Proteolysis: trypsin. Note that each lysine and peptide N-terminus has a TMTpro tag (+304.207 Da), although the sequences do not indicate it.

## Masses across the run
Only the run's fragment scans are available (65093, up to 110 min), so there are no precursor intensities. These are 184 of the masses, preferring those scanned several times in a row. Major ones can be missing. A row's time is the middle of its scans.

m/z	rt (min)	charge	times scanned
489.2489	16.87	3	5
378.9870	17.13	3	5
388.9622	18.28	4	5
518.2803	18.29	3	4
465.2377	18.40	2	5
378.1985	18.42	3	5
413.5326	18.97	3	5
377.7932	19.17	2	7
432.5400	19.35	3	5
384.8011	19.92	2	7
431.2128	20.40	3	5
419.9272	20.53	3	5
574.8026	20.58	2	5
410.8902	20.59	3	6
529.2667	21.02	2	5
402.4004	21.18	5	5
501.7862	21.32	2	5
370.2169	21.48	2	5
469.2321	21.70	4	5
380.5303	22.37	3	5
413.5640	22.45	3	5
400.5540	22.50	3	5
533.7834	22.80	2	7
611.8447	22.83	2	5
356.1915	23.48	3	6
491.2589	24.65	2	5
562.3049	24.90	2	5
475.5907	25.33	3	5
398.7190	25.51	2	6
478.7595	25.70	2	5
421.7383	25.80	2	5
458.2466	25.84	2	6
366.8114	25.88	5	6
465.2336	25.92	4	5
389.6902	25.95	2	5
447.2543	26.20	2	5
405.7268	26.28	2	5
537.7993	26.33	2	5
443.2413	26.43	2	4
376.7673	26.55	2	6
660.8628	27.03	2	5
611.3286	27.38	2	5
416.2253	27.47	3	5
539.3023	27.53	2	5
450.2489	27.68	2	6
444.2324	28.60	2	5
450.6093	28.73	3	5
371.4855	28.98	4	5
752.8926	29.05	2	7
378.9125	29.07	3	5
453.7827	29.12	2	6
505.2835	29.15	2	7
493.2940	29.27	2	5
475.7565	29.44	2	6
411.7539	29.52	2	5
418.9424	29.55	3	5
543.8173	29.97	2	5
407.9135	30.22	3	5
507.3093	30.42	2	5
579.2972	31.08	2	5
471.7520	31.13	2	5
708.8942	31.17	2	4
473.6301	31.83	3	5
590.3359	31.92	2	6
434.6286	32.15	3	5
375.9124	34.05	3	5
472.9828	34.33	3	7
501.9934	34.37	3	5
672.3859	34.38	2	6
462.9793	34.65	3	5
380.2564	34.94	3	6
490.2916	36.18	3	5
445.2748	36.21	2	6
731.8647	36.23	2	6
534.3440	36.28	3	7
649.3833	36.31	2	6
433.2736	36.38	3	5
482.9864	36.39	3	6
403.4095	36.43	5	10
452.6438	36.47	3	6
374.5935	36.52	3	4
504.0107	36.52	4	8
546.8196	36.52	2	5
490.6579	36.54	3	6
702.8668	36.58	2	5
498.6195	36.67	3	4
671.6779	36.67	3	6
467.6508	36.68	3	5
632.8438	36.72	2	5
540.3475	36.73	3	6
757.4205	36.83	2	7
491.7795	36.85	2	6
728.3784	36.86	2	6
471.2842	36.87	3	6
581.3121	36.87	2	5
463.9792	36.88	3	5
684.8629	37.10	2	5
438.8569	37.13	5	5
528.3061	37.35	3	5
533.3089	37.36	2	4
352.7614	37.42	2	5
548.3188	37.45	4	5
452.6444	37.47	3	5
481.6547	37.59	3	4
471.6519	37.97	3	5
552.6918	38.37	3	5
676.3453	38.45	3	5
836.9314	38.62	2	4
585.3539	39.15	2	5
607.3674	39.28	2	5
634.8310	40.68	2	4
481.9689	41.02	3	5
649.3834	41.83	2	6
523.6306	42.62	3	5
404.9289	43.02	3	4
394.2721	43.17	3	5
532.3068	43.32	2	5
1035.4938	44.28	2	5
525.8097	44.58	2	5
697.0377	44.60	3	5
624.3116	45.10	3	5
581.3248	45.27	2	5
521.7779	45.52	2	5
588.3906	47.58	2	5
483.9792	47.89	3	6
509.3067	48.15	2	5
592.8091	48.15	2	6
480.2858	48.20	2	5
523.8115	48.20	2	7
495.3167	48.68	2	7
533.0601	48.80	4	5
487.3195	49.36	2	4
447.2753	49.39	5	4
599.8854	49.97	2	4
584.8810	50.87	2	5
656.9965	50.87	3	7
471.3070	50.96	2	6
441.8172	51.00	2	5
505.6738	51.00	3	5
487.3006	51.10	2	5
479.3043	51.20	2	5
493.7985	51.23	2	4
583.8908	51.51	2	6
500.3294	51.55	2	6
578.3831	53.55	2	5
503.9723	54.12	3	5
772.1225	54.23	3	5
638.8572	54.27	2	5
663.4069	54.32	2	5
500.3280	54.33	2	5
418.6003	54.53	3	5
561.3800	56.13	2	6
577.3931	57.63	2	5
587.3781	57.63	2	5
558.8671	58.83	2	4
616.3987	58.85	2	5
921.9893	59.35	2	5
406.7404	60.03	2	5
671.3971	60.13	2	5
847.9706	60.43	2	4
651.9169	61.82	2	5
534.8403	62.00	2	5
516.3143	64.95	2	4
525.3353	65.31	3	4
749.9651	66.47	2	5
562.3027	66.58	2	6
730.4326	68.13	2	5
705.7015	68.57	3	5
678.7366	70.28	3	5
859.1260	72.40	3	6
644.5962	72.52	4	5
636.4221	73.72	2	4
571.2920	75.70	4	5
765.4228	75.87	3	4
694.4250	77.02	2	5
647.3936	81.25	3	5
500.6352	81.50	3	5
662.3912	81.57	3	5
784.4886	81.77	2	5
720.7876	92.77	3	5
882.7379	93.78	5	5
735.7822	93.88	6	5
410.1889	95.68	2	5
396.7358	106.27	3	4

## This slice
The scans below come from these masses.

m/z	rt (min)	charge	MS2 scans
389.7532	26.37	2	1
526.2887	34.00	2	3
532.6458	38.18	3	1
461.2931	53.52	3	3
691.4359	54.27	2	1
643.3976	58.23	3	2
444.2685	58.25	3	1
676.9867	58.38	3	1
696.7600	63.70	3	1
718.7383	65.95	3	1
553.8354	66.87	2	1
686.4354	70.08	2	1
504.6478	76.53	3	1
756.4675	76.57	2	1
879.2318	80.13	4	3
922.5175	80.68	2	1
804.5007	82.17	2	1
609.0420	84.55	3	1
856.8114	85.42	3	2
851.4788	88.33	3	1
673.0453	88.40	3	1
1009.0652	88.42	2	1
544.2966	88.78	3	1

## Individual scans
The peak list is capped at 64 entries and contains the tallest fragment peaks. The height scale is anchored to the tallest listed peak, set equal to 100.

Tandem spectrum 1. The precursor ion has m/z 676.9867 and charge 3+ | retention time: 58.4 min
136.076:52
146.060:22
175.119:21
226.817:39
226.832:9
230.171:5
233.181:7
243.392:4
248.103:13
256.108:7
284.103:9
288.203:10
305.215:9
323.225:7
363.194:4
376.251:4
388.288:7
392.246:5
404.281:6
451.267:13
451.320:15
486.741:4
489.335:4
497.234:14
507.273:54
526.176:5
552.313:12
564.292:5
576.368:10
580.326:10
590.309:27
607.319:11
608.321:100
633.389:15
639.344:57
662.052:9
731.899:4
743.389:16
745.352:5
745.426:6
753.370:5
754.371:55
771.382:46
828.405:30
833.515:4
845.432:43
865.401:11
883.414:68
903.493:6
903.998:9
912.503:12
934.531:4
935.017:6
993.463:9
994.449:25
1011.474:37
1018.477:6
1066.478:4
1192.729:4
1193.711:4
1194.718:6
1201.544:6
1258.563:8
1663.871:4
Peak annotations: y(1) +R at 175.119 | y(2) +I at 288.203 | y(3) +Y at 451.267 | y(4) +T at 552.313 | y(5) +S at 639.344 | y(6) +D at 754.371 | y(7) +E at 883.414 | y(8) +Q at 1011.474 | y(9) +W[Trp->Kynurenin] at 1201.544 | y(10) +G at 1258.563 | b(1) +S at 392.246 | b(2) +D at 507.273 | b(3) +T at 608.321 | b(4) +Y at 771.382 | b(5) +G at 828.405 | b(6) +W[Trp->Kynurenin] at 1018.477 | y(7)-H2O at 865.401 | y(8)-H2O at 993.463 | y(8)-NH3 at 994.449 | y(8)-H2O 2+ at 497.234 | b(3)-H2O at 590.309 | b(4)-H2O at 753.370 | a(3) at 580.326 | a(4) at 743.389 | internal GW[Trp->Kynurenin] at 248.103 | imm. Y at 136.076 | whole tag at 305.215
ID: SDTYGW[Trp->Kynurenin]QEDSTYIR
Posterior probability: 90%

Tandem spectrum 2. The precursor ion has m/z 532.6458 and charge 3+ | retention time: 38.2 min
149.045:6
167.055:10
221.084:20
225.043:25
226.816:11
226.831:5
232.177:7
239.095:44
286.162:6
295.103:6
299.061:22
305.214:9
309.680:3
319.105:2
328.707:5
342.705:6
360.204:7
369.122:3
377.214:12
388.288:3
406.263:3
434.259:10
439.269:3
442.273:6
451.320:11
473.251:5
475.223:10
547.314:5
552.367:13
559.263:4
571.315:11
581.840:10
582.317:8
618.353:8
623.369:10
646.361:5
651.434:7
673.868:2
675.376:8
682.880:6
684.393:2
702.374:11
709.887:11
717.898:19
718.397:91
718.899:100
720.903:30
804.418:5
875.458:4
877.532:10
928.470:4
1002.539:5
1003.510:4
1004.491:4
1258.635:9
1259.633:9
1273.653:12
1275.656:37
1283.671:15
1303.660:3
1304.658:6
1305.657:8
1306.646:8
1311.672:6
Peak annotations: y(1) +K at 451.320 | y(2) +T at 552.367 | y(3) +V at 651.434 | y(5) +PE at 877.532 | y(5) 2+ at 439.269 | y(7) 2+ +ER at 581.840 | b(1) +E at 434.259 | b(3) 2+ +ER at 360.204 | b(5) 2+ +PE at 473.251 | b(3)-NH3 at 702.374 | b(5)-NH3 at 928.470 | a(1) at 406.263 | whole tag at 305.214
ID: EERPEVTK
Posterior probability: 90%

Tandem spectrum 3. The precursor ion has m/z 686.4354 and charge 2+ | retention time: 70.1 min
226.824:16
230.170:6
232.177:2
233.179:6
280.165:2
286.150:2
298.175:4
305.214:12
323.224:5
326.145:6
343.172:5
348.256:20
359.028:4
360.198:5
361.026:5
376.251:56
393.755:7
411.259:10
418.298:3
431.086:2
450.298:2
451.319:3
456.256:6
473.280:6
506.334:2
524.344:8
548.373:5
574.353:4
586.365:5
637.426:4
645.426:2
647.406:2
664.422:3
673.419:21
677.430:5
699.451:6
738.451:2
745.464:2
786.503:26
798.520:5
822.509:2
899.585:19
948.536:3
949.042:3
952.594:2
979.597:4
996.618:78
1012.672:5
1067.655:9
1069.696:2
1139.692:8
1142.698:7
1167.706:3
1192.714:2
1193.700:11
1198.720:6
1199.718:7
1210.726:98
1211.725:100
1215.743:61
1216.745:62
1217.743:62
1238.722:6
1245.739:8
Peak annotations: y(3) +GQR at 360.198 | y(4) +I at 473.280 | y(5) +I at 586.365 | y(6) +L at 699.451 | y(7) +V at 798.520 | y(9) +PT at 996.618 | b(1) +A at 376.251 | b(3) +PT at 574.353 | b(4) +V at 673.419 | b(5) +L at 786.503 | b(6) +I at 899.585 | b(7) +I at 1012.672 | b(8) +G at 1069.696 | y(2)-NH3 at 286.150 | y(3)-NH3 at 343.172 | y(4)-NH3 at 456.256 | y(9)-NH3 at 979.597 | a(1) at 348.256 | a(4) at 645.426 | prec-H2O 2+ at 677.430 | internal PTV-H2O at 280.165 | internal PTV at 298.175 | internal PTVL at 411.259 | internal PTVLI at 524.344 | internal PTVLII at 637.426 | whole tag at 305.214
ID: APTVLIIGQR
Posterior probability: 99%

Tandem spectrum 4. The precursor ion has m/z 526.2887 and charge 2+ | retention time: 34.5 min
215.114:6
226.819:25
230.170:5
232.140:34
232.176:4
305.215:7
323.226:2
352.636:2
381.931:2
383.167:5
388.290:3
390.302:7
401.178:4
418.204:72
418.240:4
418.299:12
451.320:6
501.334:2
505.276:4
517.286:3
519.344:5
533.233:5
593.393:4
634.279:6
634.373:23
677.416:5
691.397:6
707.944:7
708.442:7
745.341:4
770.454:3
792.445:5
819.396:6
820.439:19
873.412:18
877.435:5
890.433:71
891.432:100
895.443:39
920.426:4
Peak annotations: y(2) +GR at 232.140 | y(4) +GQ[Deamidated] at 418.204 | y(5) +D at 533.233 | y(6) +T at 634.279 | b(1) +L at 418.299 | b(2) +T at 519.344 | b(3) +D at 634.373 | b(4) +G at 691.397 | b(5) +Q[Deamidated] at 820.439 | y(2)-NH3 at 215.114 | y(4)-NH3 at 401.178 | b(2)-H2O at 501.334 | a(1) at 390.302 | a(5) at 792.445 | prec-H2O 2+ at 517.286 | whole tag at 305.215
ID: LTDGQ[Deamidated]GR
Posterior probability: 99%

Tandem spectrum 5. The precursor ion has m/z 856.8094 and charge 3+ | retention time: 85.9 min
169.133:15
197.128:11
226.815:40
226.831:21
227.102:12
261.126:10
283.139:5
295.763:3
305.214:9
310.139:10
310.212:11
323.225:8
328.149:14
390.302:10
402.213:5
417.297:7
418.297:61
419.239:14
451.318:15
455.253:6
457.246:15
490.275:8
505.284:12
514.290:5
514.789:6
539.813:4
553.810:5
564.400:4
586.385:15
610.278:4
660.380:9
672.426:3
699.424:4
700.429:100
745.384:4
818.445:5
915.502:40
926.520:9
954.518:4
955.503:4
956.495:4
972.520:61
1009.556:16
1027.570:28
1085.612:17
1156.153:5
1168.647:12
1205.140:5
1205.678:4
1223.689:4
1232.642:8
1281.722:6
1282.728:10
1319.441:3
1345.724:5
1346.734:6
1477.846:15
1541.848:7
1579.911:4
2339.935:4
Peak annotations: y(3) +PFR at 419.239 | y(4) +A at 490.275 | y(6) +GI at 660.380 | y(8) +GT at 818.445 | y(9) +P at 915.502 | y(10) +G at 972.520 | y(11) +I at 1085.612 | y(12) +M[Oxidation] at 1232.642 | y(13) +I at 1345.724 | y(15) +PV at 1541.848 | b(1) +L at 418.297 | b(3) +PA at 586.385 | b(4) +N at 700.429 | b(6) +PE at 926.520 | b(7) +T at 1027.570 | b(9) +PV at 1223.689 | y(3)-NH3 at 402.213 | y(10)-H2O at 954.518 | y(10)-NH3 at 955.503 | y(12)-CH4SO at 1168.647 | y(13)-CH4SO at 1281.722 | y(15)-CH4SO at 1477.846 | b(7)-H2O at 1009.556 | b(9)-H2O at 1205.678 | a(1) at 390.302 | internal PV-CO at 169.133 | internal PV at 197.128 | internal PE at 227.102 | internal IM[Oxidation] at 261.126 | internal PAN at 283.139 | internal PET-H2O at 310.139 | internal PVI at 310.212 | internal PET at 328.149 | internal PVIM[Oxidation] at 457.246 | internal PANPET at 610.278 | whole tag at 305.214 | y(13) M+1 at 1346.734
ID: LPANPETPVIM[Oxidation]IGPGTGIAPFR
Posterior probability: 99%

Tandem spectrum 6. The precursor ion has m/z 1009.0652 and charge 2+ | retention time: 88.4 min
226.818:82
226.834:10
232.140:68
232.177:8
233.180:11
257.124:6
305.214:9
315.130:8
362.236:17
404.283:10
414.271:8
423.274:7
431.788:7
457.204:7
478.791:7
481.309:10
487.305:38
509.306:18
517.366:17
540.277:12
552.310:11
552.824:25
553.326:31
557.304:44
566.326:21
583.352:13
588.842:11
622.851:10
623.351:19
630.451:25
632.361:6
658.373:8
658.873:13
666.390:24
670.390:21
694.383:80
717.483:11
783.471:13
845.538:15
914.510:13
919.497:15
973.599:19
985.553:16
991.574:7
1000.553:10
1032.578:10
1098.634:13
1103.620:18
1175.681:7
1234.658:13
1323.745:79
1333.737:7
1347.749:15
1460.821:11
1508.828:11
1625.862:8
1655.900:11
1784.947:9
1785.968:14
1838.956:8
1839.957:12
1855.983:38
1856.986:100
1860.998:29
Peak annotations: y(2) +GR at 232.140 | y(5) +PLD at 557.304 | y(6) +L at 670.390 | y(7) +I at 783.471 | y(8) +M at 914.510 | y(9) +A at 985.553 | y(10) +L at 1098.634 | y(12) +PQ at 1323.745 | y(14) +GQ at 1508.828 | y(15) +F at 1655.900 | b(1) +G at 362.236 | b(2) +F at 509.306 | b(3) +G at 566.326 | b(4) +Q at 694.383 | b(6) +PQ at 919.497 | b(7) +L at 1032.578 | b(8) +A at 1103.620 | b(9) +M at 1234.658 | b(10) +I at 1347.749 | b(11) +L at 1460.821 | y(5)-NH3 at 540.277 | a(2) at 481.309 | a(4) at 666.390 | prec-NH3 2+ at 1000.553 | whole tag at 305.214
ID: GFGQPQLAMILPLDGR
Posterior probability: 99%

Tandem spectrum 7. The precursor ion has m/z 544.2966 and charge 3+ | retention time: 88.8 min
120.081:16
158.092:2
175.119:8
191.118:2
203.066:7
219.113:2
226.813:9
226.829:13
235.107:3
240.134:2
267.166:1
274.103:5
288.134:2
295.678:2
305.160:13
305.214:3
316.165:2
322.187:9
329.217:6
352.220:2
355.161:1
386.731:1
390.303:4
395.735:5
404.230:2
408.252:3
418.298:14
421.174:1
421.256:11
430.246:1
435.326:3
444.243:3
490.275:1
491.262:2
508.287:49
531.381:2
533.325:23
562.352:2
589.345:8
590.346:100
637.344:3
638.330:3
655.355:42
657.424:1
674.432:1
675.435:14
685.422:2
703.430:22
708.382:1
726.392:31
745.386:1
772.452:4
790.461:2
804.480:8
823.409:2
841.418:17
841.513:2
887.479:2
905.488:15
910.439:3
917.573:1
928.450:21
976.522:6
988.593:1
Peak annotations: y(1) +R at 175.119 | y(2) +F at 322.187 | y(3) +V at 421.256 | y(4) +S at 508.287 | y(5) +F at 655.355 | y(6) +A at 726.392 | y(7) +D at 841.418 | y(8) +S at 928.450 | b(1) +L at 418.298 | b(2) +D at 533.325 | b(3) +G at 590.346 | b(4) +L at 703.430 | b(5) +S at 790.461 | b(6) +D at 905.488 | b(7) +A at 976.522 | y(1)-NH3 at 158.092 | y(2)-NH3 at 305.160 | y(3)-NH3 at 404.230 | y(4)-H2O at 490.275 | y(4)-NH3 at 491.262 | y(5)-H2O at 637.344 | y(5)-NH3 at 638.330 | y(6)-H2O at 708.382 | y(7)-H2O at 823.409 | y(8)-H2O at 910.439 | b(4)-H2O at 685.422 | b(5)-H2O at 772.452 | b(6)-H2O at 887.479 | a(1) at 390.303 | a(3) at 562.352 | a(4) at 675.435 | internal AF-CO at 191.118 | internal SD at 203.066 | internal AF at 219.113 | internal FS at 235.107 | internal SDA at 274.103 | internal SDAF at 421.174 | imm. F at 120.081 | whole tag at 305.214
ID: LDGLSDAFSVFR
Posterior probability: 99%

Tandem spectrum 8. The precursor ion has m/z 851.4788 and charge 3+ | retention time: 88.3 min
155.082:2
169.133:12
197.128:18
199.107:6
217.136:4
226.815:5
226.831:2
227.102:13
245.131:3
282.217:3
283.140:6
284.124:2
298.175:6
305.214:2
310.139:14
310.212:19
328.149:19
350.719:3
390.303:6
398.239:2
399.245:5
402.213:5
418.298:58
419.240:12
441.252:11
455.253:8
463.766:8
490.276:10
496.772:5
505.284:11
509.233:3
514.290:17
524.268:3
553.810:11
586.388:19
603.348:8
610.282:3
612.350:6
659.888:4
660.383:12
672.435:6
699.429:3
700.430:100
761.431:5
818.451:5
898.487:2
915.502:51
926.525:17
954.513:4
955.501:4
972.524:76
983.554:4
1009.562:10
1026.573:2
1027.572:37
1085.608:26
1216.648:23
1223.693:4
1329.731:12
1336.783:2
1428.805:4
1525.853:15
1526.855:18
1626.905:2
Compared with scan 5, the neutral mass is about 15.99 Da lighter. The peaks in common include that scan's b(9), y(3), y(4), y(6), y(8), y(9), y(10) and y(11). Moved by the same mass: scan 5's y(12) to 1216.648, y(13) to 1329.731, y(15) to 1525.853.
Peak annotations: y(3) +PFR at 419.240 | y(4) +A at 490.276 | y(6) +GI at 660.383 | y(7) +T at 761.431 | y(8) +G at 818.451 | y(9) +P at 915.502 | y(10) +G at 972.524 | y(11) +I at 1085.608 | y(12) +M at 1216.648 | y(13) +I at 1329.731 | y(14) +V at 1428.805 | y(15) +P at 1525.853 | y(16) +T at 1626.905 | b(1) +L at 418.298 | b(3) +PA at 586.388 | b(4) +N at 700.430 | b(6) +PE at 926.525 | b(7) +T at 1027.572 | b(9) +PV at 1223.693 | b(10) +I at 1336.783 | y(3)-NH3 at 402.213 | y(10)-H2O at 954.513 | y(10)-NH3 at 955.501 | b(7)-H2O at 1009.562 | a(1) at 390.303 | a(4) at 672.435 | internal GP at 155.082 | internal PV-CO at 169.133 | internal PV at 197.128 | internal TP at 199.107 | internal IM-CO at 217.136 | internal PE at 227.102 | internal IM at 245.131 | internal PAN at 283.140 | internal TPV at 298.175 | internal PET-H2O at 310.139 | internal PVI at 310.212 | internal PET at 328.149 | internal PVIM at 441.252 | internal PANPE at 509.233 | internal PETPV at 524.268 | internal PANPET at 610.282 | whole tag at 305.214 | y(15) M+1 at 1526.855
ID: LPANPETPVIMIGPGTGIAPFR
Posterior probability: 99%

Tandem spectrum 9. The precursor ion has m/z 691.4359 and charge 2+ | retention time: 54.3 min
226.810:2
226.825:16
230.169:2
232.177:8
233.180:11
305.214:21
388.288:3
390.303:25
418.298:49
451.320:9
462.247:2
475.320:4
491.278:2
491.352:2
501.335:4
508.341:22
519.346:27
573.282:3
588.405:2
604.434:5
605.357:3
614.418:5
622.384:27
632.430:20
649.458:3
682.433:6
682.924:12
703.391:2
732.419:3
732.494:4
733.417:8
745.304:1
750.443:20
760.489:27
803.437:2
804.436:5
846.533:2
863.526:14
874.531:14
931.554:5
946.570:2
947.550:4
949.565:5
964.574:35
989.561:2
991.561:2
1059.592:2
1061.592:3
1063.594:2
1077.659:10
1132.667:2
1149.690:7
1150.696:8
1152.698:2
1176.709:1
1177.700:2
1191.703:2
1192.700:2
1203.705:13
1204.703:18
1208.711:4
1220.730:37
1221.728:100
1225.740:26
Peak annotations: y(1) +K at 451.320 | y(2) +G at 508.341 | y(3) +N at 622.384 | y(4) +Q at 750.443 | y(5) +L at 863.526 | y(6) +T at 964.574 | b(1) +I at 418.298 | b(2) +T at 519.346 | b(3) +L at 632.430 | b(4) +Q at 760.489 | b(5) +N at 874.531 | b(6) +G at 931.554 | y(3)-NH3 at 605.357 | y(4)-NH3 at 733.417 | y(6)-H2O at 946.570 | y(6)-NH3 at 947.550 | b(2)-H2O at 501.335 | b(3)-H2O at 614.418 | a(1) at 390.303 | a(2) at 491.352 | a(3) at 604.434 | a(4) at 732.494 | a(5) at 846.533 | prec-H2O 2+ at 682.433 | prec-NH3 2+ at 682.924 | whole tag at 305.214
ID: ITLQNGK
Posterior probability: 99%

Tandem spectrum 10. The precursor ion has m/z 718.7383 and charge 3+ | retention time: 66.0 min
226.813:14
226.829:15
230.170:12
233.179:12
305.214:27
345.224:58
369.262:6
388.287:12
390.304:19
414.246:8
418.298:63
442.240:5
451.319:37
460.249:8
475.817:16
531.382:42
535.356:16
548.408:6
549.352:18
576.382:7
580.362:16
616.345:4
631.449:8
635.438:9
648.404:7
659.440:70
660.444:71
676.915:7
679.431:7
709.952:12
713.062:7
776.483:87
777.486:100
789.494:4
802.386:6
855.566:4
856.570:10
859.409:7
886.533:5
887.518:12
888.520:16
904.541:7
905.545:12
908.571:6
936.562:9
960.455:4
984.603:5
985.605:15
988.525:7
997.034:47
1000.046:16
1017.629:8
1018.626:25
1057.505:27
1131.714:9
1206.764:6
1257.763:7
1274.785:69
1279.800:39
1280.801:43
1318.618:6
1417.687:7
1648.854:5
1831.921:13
Peak annotations: y(3) +GLR at 345.224 | y(4) +N[Deamidated] at 460.249 | y(7) +PMN at 802.386 | y(8) +G at 859.409 | y(9) +T at 960.455 | y(10) +P at 1057.505 | y(12) +NF at 1318.618 | y(13) +V at 1417.687 | b(1) 2+ +K at 369.262 | b(3) 2+ +VN at 475.817 | b(4) 2+ +F at 549.352 | b(6) 2+ +PT at 648.404 | b(7) 2+ +G at 676.915 | y(4)-H2O at 442.240 | prec-NH3 3+ at 713.062 | whole tag at 305.214
ID: KVNFPTGPMNN[Deamidated]GLR
Posterior probability: 90%

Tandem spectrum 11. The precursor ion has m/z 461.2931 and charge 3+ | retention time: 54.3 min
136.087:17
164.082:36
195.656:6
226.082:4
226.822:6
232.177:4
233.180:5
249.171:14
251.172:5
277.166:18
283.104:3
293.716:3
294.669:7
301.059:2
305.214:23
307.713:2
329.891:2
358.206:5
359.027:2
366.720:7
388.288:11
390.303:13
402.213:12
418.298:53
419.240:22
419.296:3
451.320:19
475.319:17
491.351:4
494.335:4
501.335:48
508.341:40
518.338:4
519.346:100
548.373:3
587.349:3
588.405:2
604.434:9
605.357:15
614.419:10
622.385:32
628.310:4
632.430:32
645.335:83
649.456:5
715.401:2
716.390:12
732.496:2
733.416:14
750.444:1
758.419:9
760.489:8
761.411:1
Same neutral mass as scan 9, at another charge and at about the same time. The peaks in common include scan 9's b(1), b(2), b(3), b(4), y(1), y(2), y(3) and y(4).
Peak annotations: y(1) +K at 451.320 | y(2) +G at 508.341 | y(3) +N at 622.385 | y(4) +Q at 750.444 | b(1) +I at 418.298 | b(2) +T at 519.346 | b(3) +L at 632.430 | b(4) +Q at 760.489 | y(3)-NH3 at 605.357 | y(4)-NH3 at 733.416 | b(2)-H2O at 501.335 | b(3)-H2O at 614.419 | a(1) at 390.303 | a(2) at 491.351 | a(3) at 604.434 | a(4) at 732.496 | whole tag at 305.214
ID: ITLQNGK
Posterior probability: 99%

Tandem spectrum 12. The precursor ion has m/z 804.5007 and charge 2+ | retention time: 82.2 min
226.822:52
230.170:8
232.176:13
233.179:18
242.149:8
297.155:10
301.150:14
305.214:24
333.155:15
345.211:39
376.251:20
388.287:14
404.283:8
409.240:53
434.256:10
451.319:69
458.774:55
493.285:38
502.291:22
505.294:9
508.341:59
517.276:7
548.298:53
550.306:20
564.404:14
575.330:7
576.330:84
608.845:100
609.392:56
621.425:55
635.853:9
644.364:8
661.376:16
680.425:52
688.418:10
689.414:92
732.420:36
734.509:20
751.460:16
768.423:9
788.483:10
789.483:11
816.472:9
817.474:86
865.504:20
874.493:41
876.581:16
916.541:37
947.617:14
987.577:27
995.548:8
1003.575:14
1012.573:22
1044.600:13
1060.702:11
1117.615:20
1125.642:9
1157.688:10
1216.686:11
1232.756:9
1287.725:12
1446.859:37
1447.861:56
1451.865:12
Peak annotations: y(1) +K at 451.319 | y(2) +L at 564.404 | y(3) +G at 621.425 | y(4) +I at 734.509 | y(6) +AA at 876.581 | y(7) +A at 947.617 | y(8) +I at 1060.702 | y(10) +GD at 1232.756 | b(1) +A at 376.251 | b(3) +GD at 548.298 | b(4) +I at 661.376 | b(5) +A at 732.420 | b(7) +AA at 874.493 | b(8) +I at 987.577 | b(9) +G at 1044.600 | b(10) +L at 1157.688 | internal AIG at 242.149 | whole tag at 305.214
ID: AGDIAAAIGLK
Posterior probability: 99%
Further peaks fit a co-eluting peptide: EAAIQVSNVAIFNAATGK/3 at m/z 804.80, with b(2) at 505.294 | y(2) at 508.341 | b(3) at 576.330 | y(3) at 609.392 | y(4) at 680.425 | b(4) at 689.414 | y(5) at 751.460 | b(5) at 817.474 | y(6) at 865.504 | b(6) at 916.541 | b(7) at 1003.575 | y(7) at 1012.573 | b(8) at 1117.615 | b(9) at 1216.686 | b(10) at 1287.725

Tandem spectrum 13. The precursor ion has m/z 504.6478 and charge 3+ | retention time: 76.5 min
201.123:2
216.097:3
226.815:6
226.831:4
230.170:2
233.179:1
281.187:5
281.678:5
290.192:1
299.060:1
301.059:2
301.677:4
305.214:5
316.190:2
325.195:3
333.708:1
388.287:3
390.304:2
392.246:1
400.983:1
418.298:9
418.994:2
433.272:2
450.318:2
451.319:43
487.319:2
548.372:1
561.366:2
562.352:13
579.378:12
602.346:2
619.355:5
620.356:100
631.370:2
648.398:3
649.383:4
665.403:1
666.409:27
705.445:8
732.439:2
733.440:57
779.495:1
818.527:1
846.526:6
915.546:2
Peak annotations: y(1) +K at 451.319 | y(2) +Q at 579.378 | y(2) 2+ at 290.192 | y(3) +S at 666.409 | y(3) 2+ at 333.708 | y(4) +L at 779.495 | b(1) +L at 418.298 | b(3) +SD at 620.356 | b(4) +L at 733.440 | b(5) +L at 846.526 | y(2)-H2O at 561.366 | y(2)-NH3 at 562.352 | y(2)-NH3 2+ at 281.678 | y(3)-H2O at 648.398 | y(3)-NH3 at 649.383 | y(3)-NH3 2+ at 325.195 | b(2)-H2O at 487.319 | b(3)-H2O at 602.346 | b(6)-H2O at 915.546 | a(1) at 390.304 | a(4) at 705.445 | a(5) at 818.527 | internal LS at 201.123 | internal SQ at 216.097 | whole tag at 305.214
ID: LSDLLSQK
Posterior probability: 99%

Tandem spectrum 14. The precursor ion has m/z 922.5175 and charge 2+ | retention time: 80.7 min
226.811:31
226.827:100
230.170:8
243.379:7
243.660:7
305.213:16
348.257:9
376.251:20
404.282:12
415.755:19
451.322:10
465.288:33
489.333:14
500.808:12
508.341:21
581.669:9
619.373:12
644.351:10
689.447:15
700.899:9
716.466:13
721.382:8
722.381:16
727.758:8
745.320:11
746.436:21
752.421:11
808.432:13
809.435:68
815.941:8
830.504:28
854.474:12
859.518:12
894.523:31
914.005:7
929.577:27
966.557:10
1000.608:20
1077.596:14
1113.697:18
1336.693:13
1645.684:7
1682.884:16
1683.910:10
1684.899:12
Peak annotations: y(1) +K at 451.322 | y(2) +G at 508.341 | y(5) +SMQ at 854.474 | b(1) +A at 376.251 | b(2) +I at 489.333 | b(4) +EQ at 746.436 | b(5) +L at 859.518 | b(7) +MS at 1077.596 | b(9) +MQ at 1336.693 | y(3)-NH3 at 619.373 | a(1) at 348.257 | prec-NH3 2+ at 914.005 | whole tag at 305.213
ID: AIEQLMSMQGK
Posterior probability: 99%

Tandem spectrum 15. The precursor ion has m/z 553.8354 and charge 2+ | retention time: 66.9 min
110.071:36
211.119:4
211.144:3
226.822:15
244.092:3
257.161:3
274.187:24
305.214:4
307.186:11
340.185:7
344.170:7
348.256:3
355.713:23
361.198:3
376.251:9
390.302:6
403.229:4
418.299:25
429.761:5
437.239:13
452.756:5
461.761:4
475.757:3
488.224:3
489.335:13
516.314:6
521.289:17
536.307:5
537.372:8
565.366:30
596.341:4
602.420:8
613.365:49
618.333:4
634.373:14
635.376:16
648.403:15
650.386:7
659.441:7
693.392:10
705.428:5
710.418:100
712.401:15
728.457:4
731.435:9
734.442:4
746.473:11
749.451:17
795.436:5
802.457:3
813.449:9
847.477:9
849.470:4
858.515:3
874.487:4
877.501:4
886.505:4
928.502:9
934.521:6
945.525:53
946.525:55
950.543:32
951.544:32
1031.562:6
Peak annotations: y(2) +WR at 361.198 | y(5) +IGS at 618.333 | b(1) +A at 376.251 | b(2) +L at 489.335 | b(3) +I at 602.420 | b(4) +G at 659.441 | b(5) +S at 746.473 | y(2)-NH3 at 344.170 | y(4)-NH3 at 488.224 | b(5)-H2O at 728.457 | a(1) at 348.256 | whole tag at 305.214
ID: ALIGSWR
Posterior probability: 90%
Further peaks fit a co-eluting peptide: LFM[Oxidation]THPPLEVR/3 at m/z 553.98, with y(2) at 274.187 | y(3) at 403.229 | y(4) at 516.314 | b(2) at 565.366 | y(5) at 613.365 | y(6) at 710.418 | b(3) at 712.401 | b(4) at 813.449 | y(7) at 847.477

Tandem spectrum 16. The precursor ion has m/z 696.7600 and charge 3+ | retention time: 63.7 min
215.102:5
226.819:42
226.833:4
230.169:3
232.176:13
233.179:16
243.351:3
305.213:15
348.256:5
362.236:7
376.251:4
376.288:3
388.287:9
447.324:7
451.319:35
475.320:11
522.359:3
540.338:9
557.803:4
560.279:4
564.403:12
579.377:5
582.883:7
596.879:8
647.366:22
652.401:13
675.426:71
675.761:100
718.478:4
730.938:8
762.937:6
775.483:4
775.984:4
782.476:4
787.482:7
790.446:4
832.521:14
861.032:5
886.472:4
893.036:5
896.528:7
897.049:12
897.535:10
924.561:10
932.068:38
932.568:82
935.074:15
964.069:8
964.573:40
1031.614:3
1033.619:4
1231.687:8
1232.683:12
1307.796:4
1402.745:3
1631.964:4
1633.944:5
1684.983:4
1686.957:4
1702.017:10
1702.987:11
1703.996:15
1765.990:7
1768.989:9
Peak annotations: y(1) +K at 451.319 | y(2) +L at 564.403 | y(4) +AM[Oxidation] at 782.476 | b(1) +G at 362.236 | b(2) +I at 475.320 | b(4) +GD at 647.366 | b(5) 2+ +K at 540.338 | b(6) 2+ +I at 596.879 | b(9) 2+ +NAM[Oxidation] at 762.937 | y(4)-CH4SO at 718.478 | y(5)-CH4SO at 832.521 | a(2) at 447.324 | prec-CH4SO 3+ at 675.426 | whole tag at 305.213 | prec-CH4SO 3+ M+1 at 675.761
ID: GIGDKINAM[Oxidation]LK
Posterior probability: 99%

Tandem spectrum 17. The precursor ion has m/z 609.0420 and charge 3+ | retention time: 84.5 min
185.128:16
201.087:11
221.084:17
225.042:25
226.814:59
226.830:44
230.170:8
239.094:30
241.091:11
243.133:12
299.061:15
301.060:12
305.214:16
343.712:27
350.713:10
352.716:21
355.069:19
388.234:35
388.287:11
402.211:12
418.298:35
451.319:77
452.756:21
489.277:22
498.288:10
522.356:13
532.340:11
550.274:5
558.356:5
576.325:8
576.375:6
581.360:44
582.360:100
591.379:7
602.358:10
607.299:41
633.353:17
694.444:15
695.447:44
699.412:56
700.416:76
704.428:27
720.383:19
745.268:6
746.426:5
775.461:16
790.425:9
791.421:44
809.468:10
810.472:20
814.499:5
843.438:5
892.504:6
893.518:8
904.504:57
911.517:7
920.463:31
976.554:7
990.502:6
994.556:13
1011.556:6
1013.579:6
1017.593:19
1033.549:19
Peak annotations: y(1) +K at 451.319 | y(2) +M at 582.360 | y(3) +I at 695.447 | b(1) +I at 418.298 | b(3) +GT at 576.375 | b(4) +Q at 704.428 | b(5) +A at 775.461 | b(6) +E at 904.504 | b(7) +L at 1017.593 | b(3)-H2O at 558.356 | whole tag at 305.214
ID: IGTQAELLIMK
Posterior probability: 99%
Further peaks fit a co-eluting peptide: LYLDTTLPLTVNR/3 at m/z 608.36, with y(4) at 489.277 | b(2) at 581.360 | y(5) at 602.358 | b(3) at 694.444 | y(6) at 699.412 | b(4) at 809.468

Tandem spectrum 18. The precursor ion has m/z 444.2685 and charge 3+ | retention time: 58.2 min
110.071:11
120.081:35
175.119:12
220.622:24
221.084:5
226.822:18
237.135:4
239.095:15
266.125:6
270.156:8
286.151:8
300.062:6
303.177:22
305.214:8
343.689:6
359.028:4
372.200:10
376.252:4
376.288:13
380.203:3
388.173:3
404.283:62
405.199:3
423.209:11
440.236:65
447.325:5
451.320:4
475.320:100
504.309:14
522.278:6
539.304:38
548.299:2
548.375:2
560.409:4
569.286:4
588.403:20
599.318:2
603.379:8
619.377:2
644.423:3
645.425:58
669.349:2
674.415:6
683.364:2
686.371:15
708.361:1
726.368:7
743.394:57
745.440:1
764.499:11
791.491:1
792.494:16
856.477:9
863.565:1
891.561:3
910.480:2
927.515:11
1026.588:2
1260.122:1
Peak annotations: y(1) +R at 175.119 | y(2) +Q at 303.177 | y(3) +H at 440.236 | y(3) 2+ at 220.622 | y(4) +V at 539.304 | y(4) 2+ at 270.156 | y(5) +F at 686.371 | y(5) 2+ at 343.689 | y(6) +G at 743.394 | y(6) 2+ at 372.200 | y(7) +L at 856.477 | y(8) +A at 927.515 | b(1) +V at 404.283 | b(2) +A at 475.320 | b(3) +L at 588.403 | b(4) +G at 645.425 | b(5) +F at 792.494 | b(6) +V at 891.561 | y(2)-NH3 at 286.151 | y(3)-NH3 at 423.209 | y(4)-NH3 at 522.278 | y(5)-NH3 at 669.349 | y(6)-NH3 at 726.368 | y(8)-NH3 at 910.480 | a(1) at 376.288 | a(2) at 447.325 | a(3) at 560.409 | a(5) at 764.499 | a(6) at 863.565 | internal VH at 237.135 | internal HQ at 266.125 | imm. H at 110.071 | imm. F at 120.081 | whole tag at 305.214
ID: VALGFVHQR
Posterior probability: 99%

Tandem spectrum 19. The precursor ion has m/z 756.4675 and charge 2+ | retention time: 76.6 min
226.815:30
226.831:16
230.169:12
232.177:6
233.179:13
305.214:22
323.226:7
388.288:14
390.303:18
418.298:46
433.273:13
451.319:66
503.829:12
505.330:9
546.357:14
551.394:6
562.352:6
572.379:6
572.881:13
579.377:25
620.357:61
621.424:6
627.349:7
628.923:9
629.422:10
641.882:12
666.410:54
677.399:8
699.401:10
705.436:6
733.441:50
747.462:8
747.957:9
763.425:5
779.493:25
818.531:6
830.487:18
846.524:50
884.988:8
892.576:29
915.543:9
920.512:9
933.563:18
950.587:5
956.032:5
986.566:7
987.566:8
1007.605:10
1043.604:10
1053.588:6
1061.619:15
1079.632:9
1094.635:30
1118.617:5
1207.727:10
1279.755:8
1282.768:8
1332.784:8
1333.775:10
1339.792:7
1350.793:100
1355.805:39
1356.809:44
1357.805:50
The same neutral mass as scan 13, at another charge and at about the same time. The peaks in common include that scan's b(1), b(3), b(4), b(5), y(1), y(2), y(3) and y(4).
Peak annotations: y(1) +K at 451.319 | y(2) +Q at 579.377 | y(3) +S at 666.410 | y(4) +L at 779.493 | y(5) +L at 892.576 | y(6) +D at 1007.605 | y(7) +S at 1094.635 | b(1) +L at 418.298 | b(2) +S at 505.330 | b(3) +D at 620.357 | b(4) +L at 733.441 | b(5) +L at 846.524 | b(6) +S at 933.563 | b(7) +Q at 1061.619 | y(2)-NH3 at 562.352 | b(6)-H2O at 915.543 | b(7)-H2O at 1043.604 | a(1) at 390.303 | a(5) at 818.531 | prec-H2O 2+ at 747.462 | prec-NH3 2+ at 747.957 | whole tag at 305.214
ID: LSDLLSQK
Posterior probability: 99%

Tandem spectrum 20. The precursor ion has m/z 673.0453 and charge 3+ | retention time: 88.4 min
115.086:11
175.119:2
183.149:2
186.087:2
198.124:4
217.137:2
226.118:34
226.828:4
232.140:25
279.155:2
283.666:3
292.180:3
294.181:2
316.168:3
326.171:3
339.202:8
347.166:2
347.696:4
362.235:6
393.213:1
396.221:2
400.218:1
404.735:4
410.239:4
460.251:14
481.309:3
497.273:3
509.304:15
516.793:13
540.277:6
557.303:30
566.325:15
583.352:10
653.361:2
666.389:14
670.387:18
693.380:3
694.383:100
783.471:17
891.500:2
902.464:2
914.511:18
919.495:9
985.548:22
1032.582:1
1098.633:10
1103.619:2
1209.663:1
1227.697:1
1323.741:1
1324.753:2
Same neutral mass as scan 6, in a different charge state and at about the same time. The peaks in common include scan 6's y(2), y(5), y(6), y(7), y(8), y(9), y(10) and y(12).
Peak annotations: y(1) +R at 175.119 | y(2) +G at 232.140 | y(3) +D at 347.166 | y(4) +L at 460.251 | y(5) +P at 557.303 | y(5) 2+ at 279.155 | y(6) +L at 670.387 | y(7) +I at 783.471 | y(8) +M at 914.511 | y(9) +A at 985.548 | y(10) +L at 1098.633 | y(12) +PQ at 1323.741 | b(1) +G at 362.235 | b(2) +F at 509.304 | b(3) +G at 566.325 | b(4) +Q at 694.383 | b(6) +PQ at 919.495 | b(7) +L at 1032.582 | b(8) +A at 1103.619 | y(5)-NH3 at 540.277 | y(6)-NH3 at 653.361 | y(11)-NH3 at 1209.663 | b(6)-NH3 at 902.464 | a(2) at 481.309 | a(4) at 666.389 | a(6) at 891.500 | internal GQ at 186.087 | internal QP-CO at 198.124 | internal QP at 226.118 | internal LAM at 316.168 | internal PLD at 326.171 | internal PQL at 339.202 | internal PQLA at 410.239 | y(12) M+1 at 1324.753
ID: GFGQPQLAMILPLDGR
Posterior probability: 99%

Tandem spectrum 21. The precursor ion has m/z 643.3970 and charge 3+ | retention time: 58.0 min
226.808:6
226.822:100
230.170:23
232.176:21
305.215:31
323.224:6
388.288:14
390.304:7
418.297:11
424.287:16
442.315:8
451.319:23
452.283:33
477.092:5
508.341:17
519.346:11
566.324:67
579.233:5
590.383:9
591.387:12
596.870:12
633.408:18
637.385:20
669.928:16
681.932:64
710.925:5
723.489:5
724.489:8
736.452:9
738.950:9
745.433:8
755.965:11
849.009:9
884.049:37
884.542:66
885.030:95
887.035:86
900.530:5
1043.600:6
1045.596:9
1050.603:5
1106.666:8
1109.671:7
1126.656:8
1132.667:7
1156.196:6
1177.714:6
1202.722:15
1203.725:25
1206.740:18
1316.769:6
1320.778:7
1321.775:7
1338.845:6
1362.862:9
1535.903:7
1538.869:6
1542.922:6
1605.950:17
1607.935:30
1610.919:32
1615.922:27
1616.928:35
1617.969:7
Peak annotations: y(1) +K at 451.319 | y(2) +G at 508.341 | y(3) +E at 637.385 | y(4) +V at 736.452 | y(6) 2+ +PK at 633.408 | y(7) +P at 1362.862 | y(7) 2+ at 681.932 | y(8) 2+ +N at 738.950 | b(1) +F at 452.283 | b(2) +N at 566.324 | b(5) 2+ +PPK at 596.870 | b(7) 2+ +VE at 710.925 | a(1) at 424.287 | whole tag at 305.215
ID: FNPPKVEGK
Posterior probability: 99%

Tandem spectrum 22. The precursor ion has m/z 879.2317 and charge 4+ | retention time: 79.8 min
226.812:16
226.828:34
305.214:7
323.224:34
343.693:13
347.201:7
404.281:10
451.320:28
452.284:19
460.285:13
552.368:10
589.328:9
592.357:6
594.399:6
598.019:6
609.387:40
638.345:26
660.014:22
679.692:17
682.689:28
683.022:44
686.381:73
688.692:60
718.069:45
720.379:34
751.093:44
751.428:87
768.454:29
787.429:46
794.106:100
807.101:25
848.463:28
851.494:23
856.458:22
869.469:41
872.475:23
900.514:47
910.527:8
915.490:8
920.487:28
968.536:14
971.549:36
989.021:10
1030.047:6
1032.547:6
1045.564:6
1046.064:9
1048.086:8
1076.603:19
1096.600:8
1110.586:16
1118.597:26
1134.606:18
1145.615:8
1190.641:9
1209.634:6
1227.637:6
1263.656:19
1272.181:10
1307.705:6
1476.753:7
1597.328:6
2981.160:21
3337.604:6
Peak annotations: nothing assigned
ID: no peptide assigned

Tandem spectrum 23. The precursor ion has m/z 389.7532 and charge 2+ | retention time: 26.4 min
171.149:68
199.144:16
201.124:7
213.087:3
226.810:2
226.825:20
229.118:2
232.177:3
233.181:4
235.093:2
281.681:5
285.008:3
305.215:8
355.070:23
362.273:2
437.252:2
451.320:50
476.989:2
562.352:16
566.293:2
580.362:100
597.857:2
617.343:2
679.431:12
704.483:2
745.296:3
Peak annotations: nothing assigned
ID: not identified

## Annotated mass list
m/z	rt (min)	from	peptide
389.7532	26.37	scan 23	unknown
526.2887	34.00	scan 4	LTDGQ[Deamidated]GR
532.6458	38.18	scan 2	EERPEVTK
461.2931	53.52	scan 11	ITLQNGK
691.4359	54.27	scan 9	ITLQNGK
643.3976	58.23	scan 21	FNPPKVEGK
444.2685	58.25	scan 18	VALGFVHQR
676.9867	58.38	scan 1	SDTYGW[Trp->Kynurenin]QEDSTYIR
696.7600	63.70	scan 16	GIGDKINAM[Oxidation]LK
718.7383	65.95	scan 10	KVNFPTGPMNN[Deamidated]GLR
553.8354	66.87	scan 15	ALIGSWR
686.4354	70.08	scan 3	APTVLIIGQR
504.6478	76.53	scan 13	LSDLLSQK
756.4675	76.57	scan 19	LSDLLSQK
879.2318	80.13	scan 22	unknown
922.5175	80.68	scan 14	AIEQLMSMQGK
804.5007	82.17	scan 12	AGDIAAAIGLK
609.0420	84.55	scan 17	IGTQAELLIMK
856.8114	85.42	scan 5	LPANPETPVIM[Oxidation]IGPGTGIAPFR
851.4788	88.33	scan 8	LPANPETPVIMIGPGTGIAPFR
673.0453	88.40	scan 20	GFGQPQLAMILPLDGR
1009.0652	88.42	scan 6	GFGQPQLAMILPLDGR
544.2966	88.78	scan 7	LDGLSDAFSVFR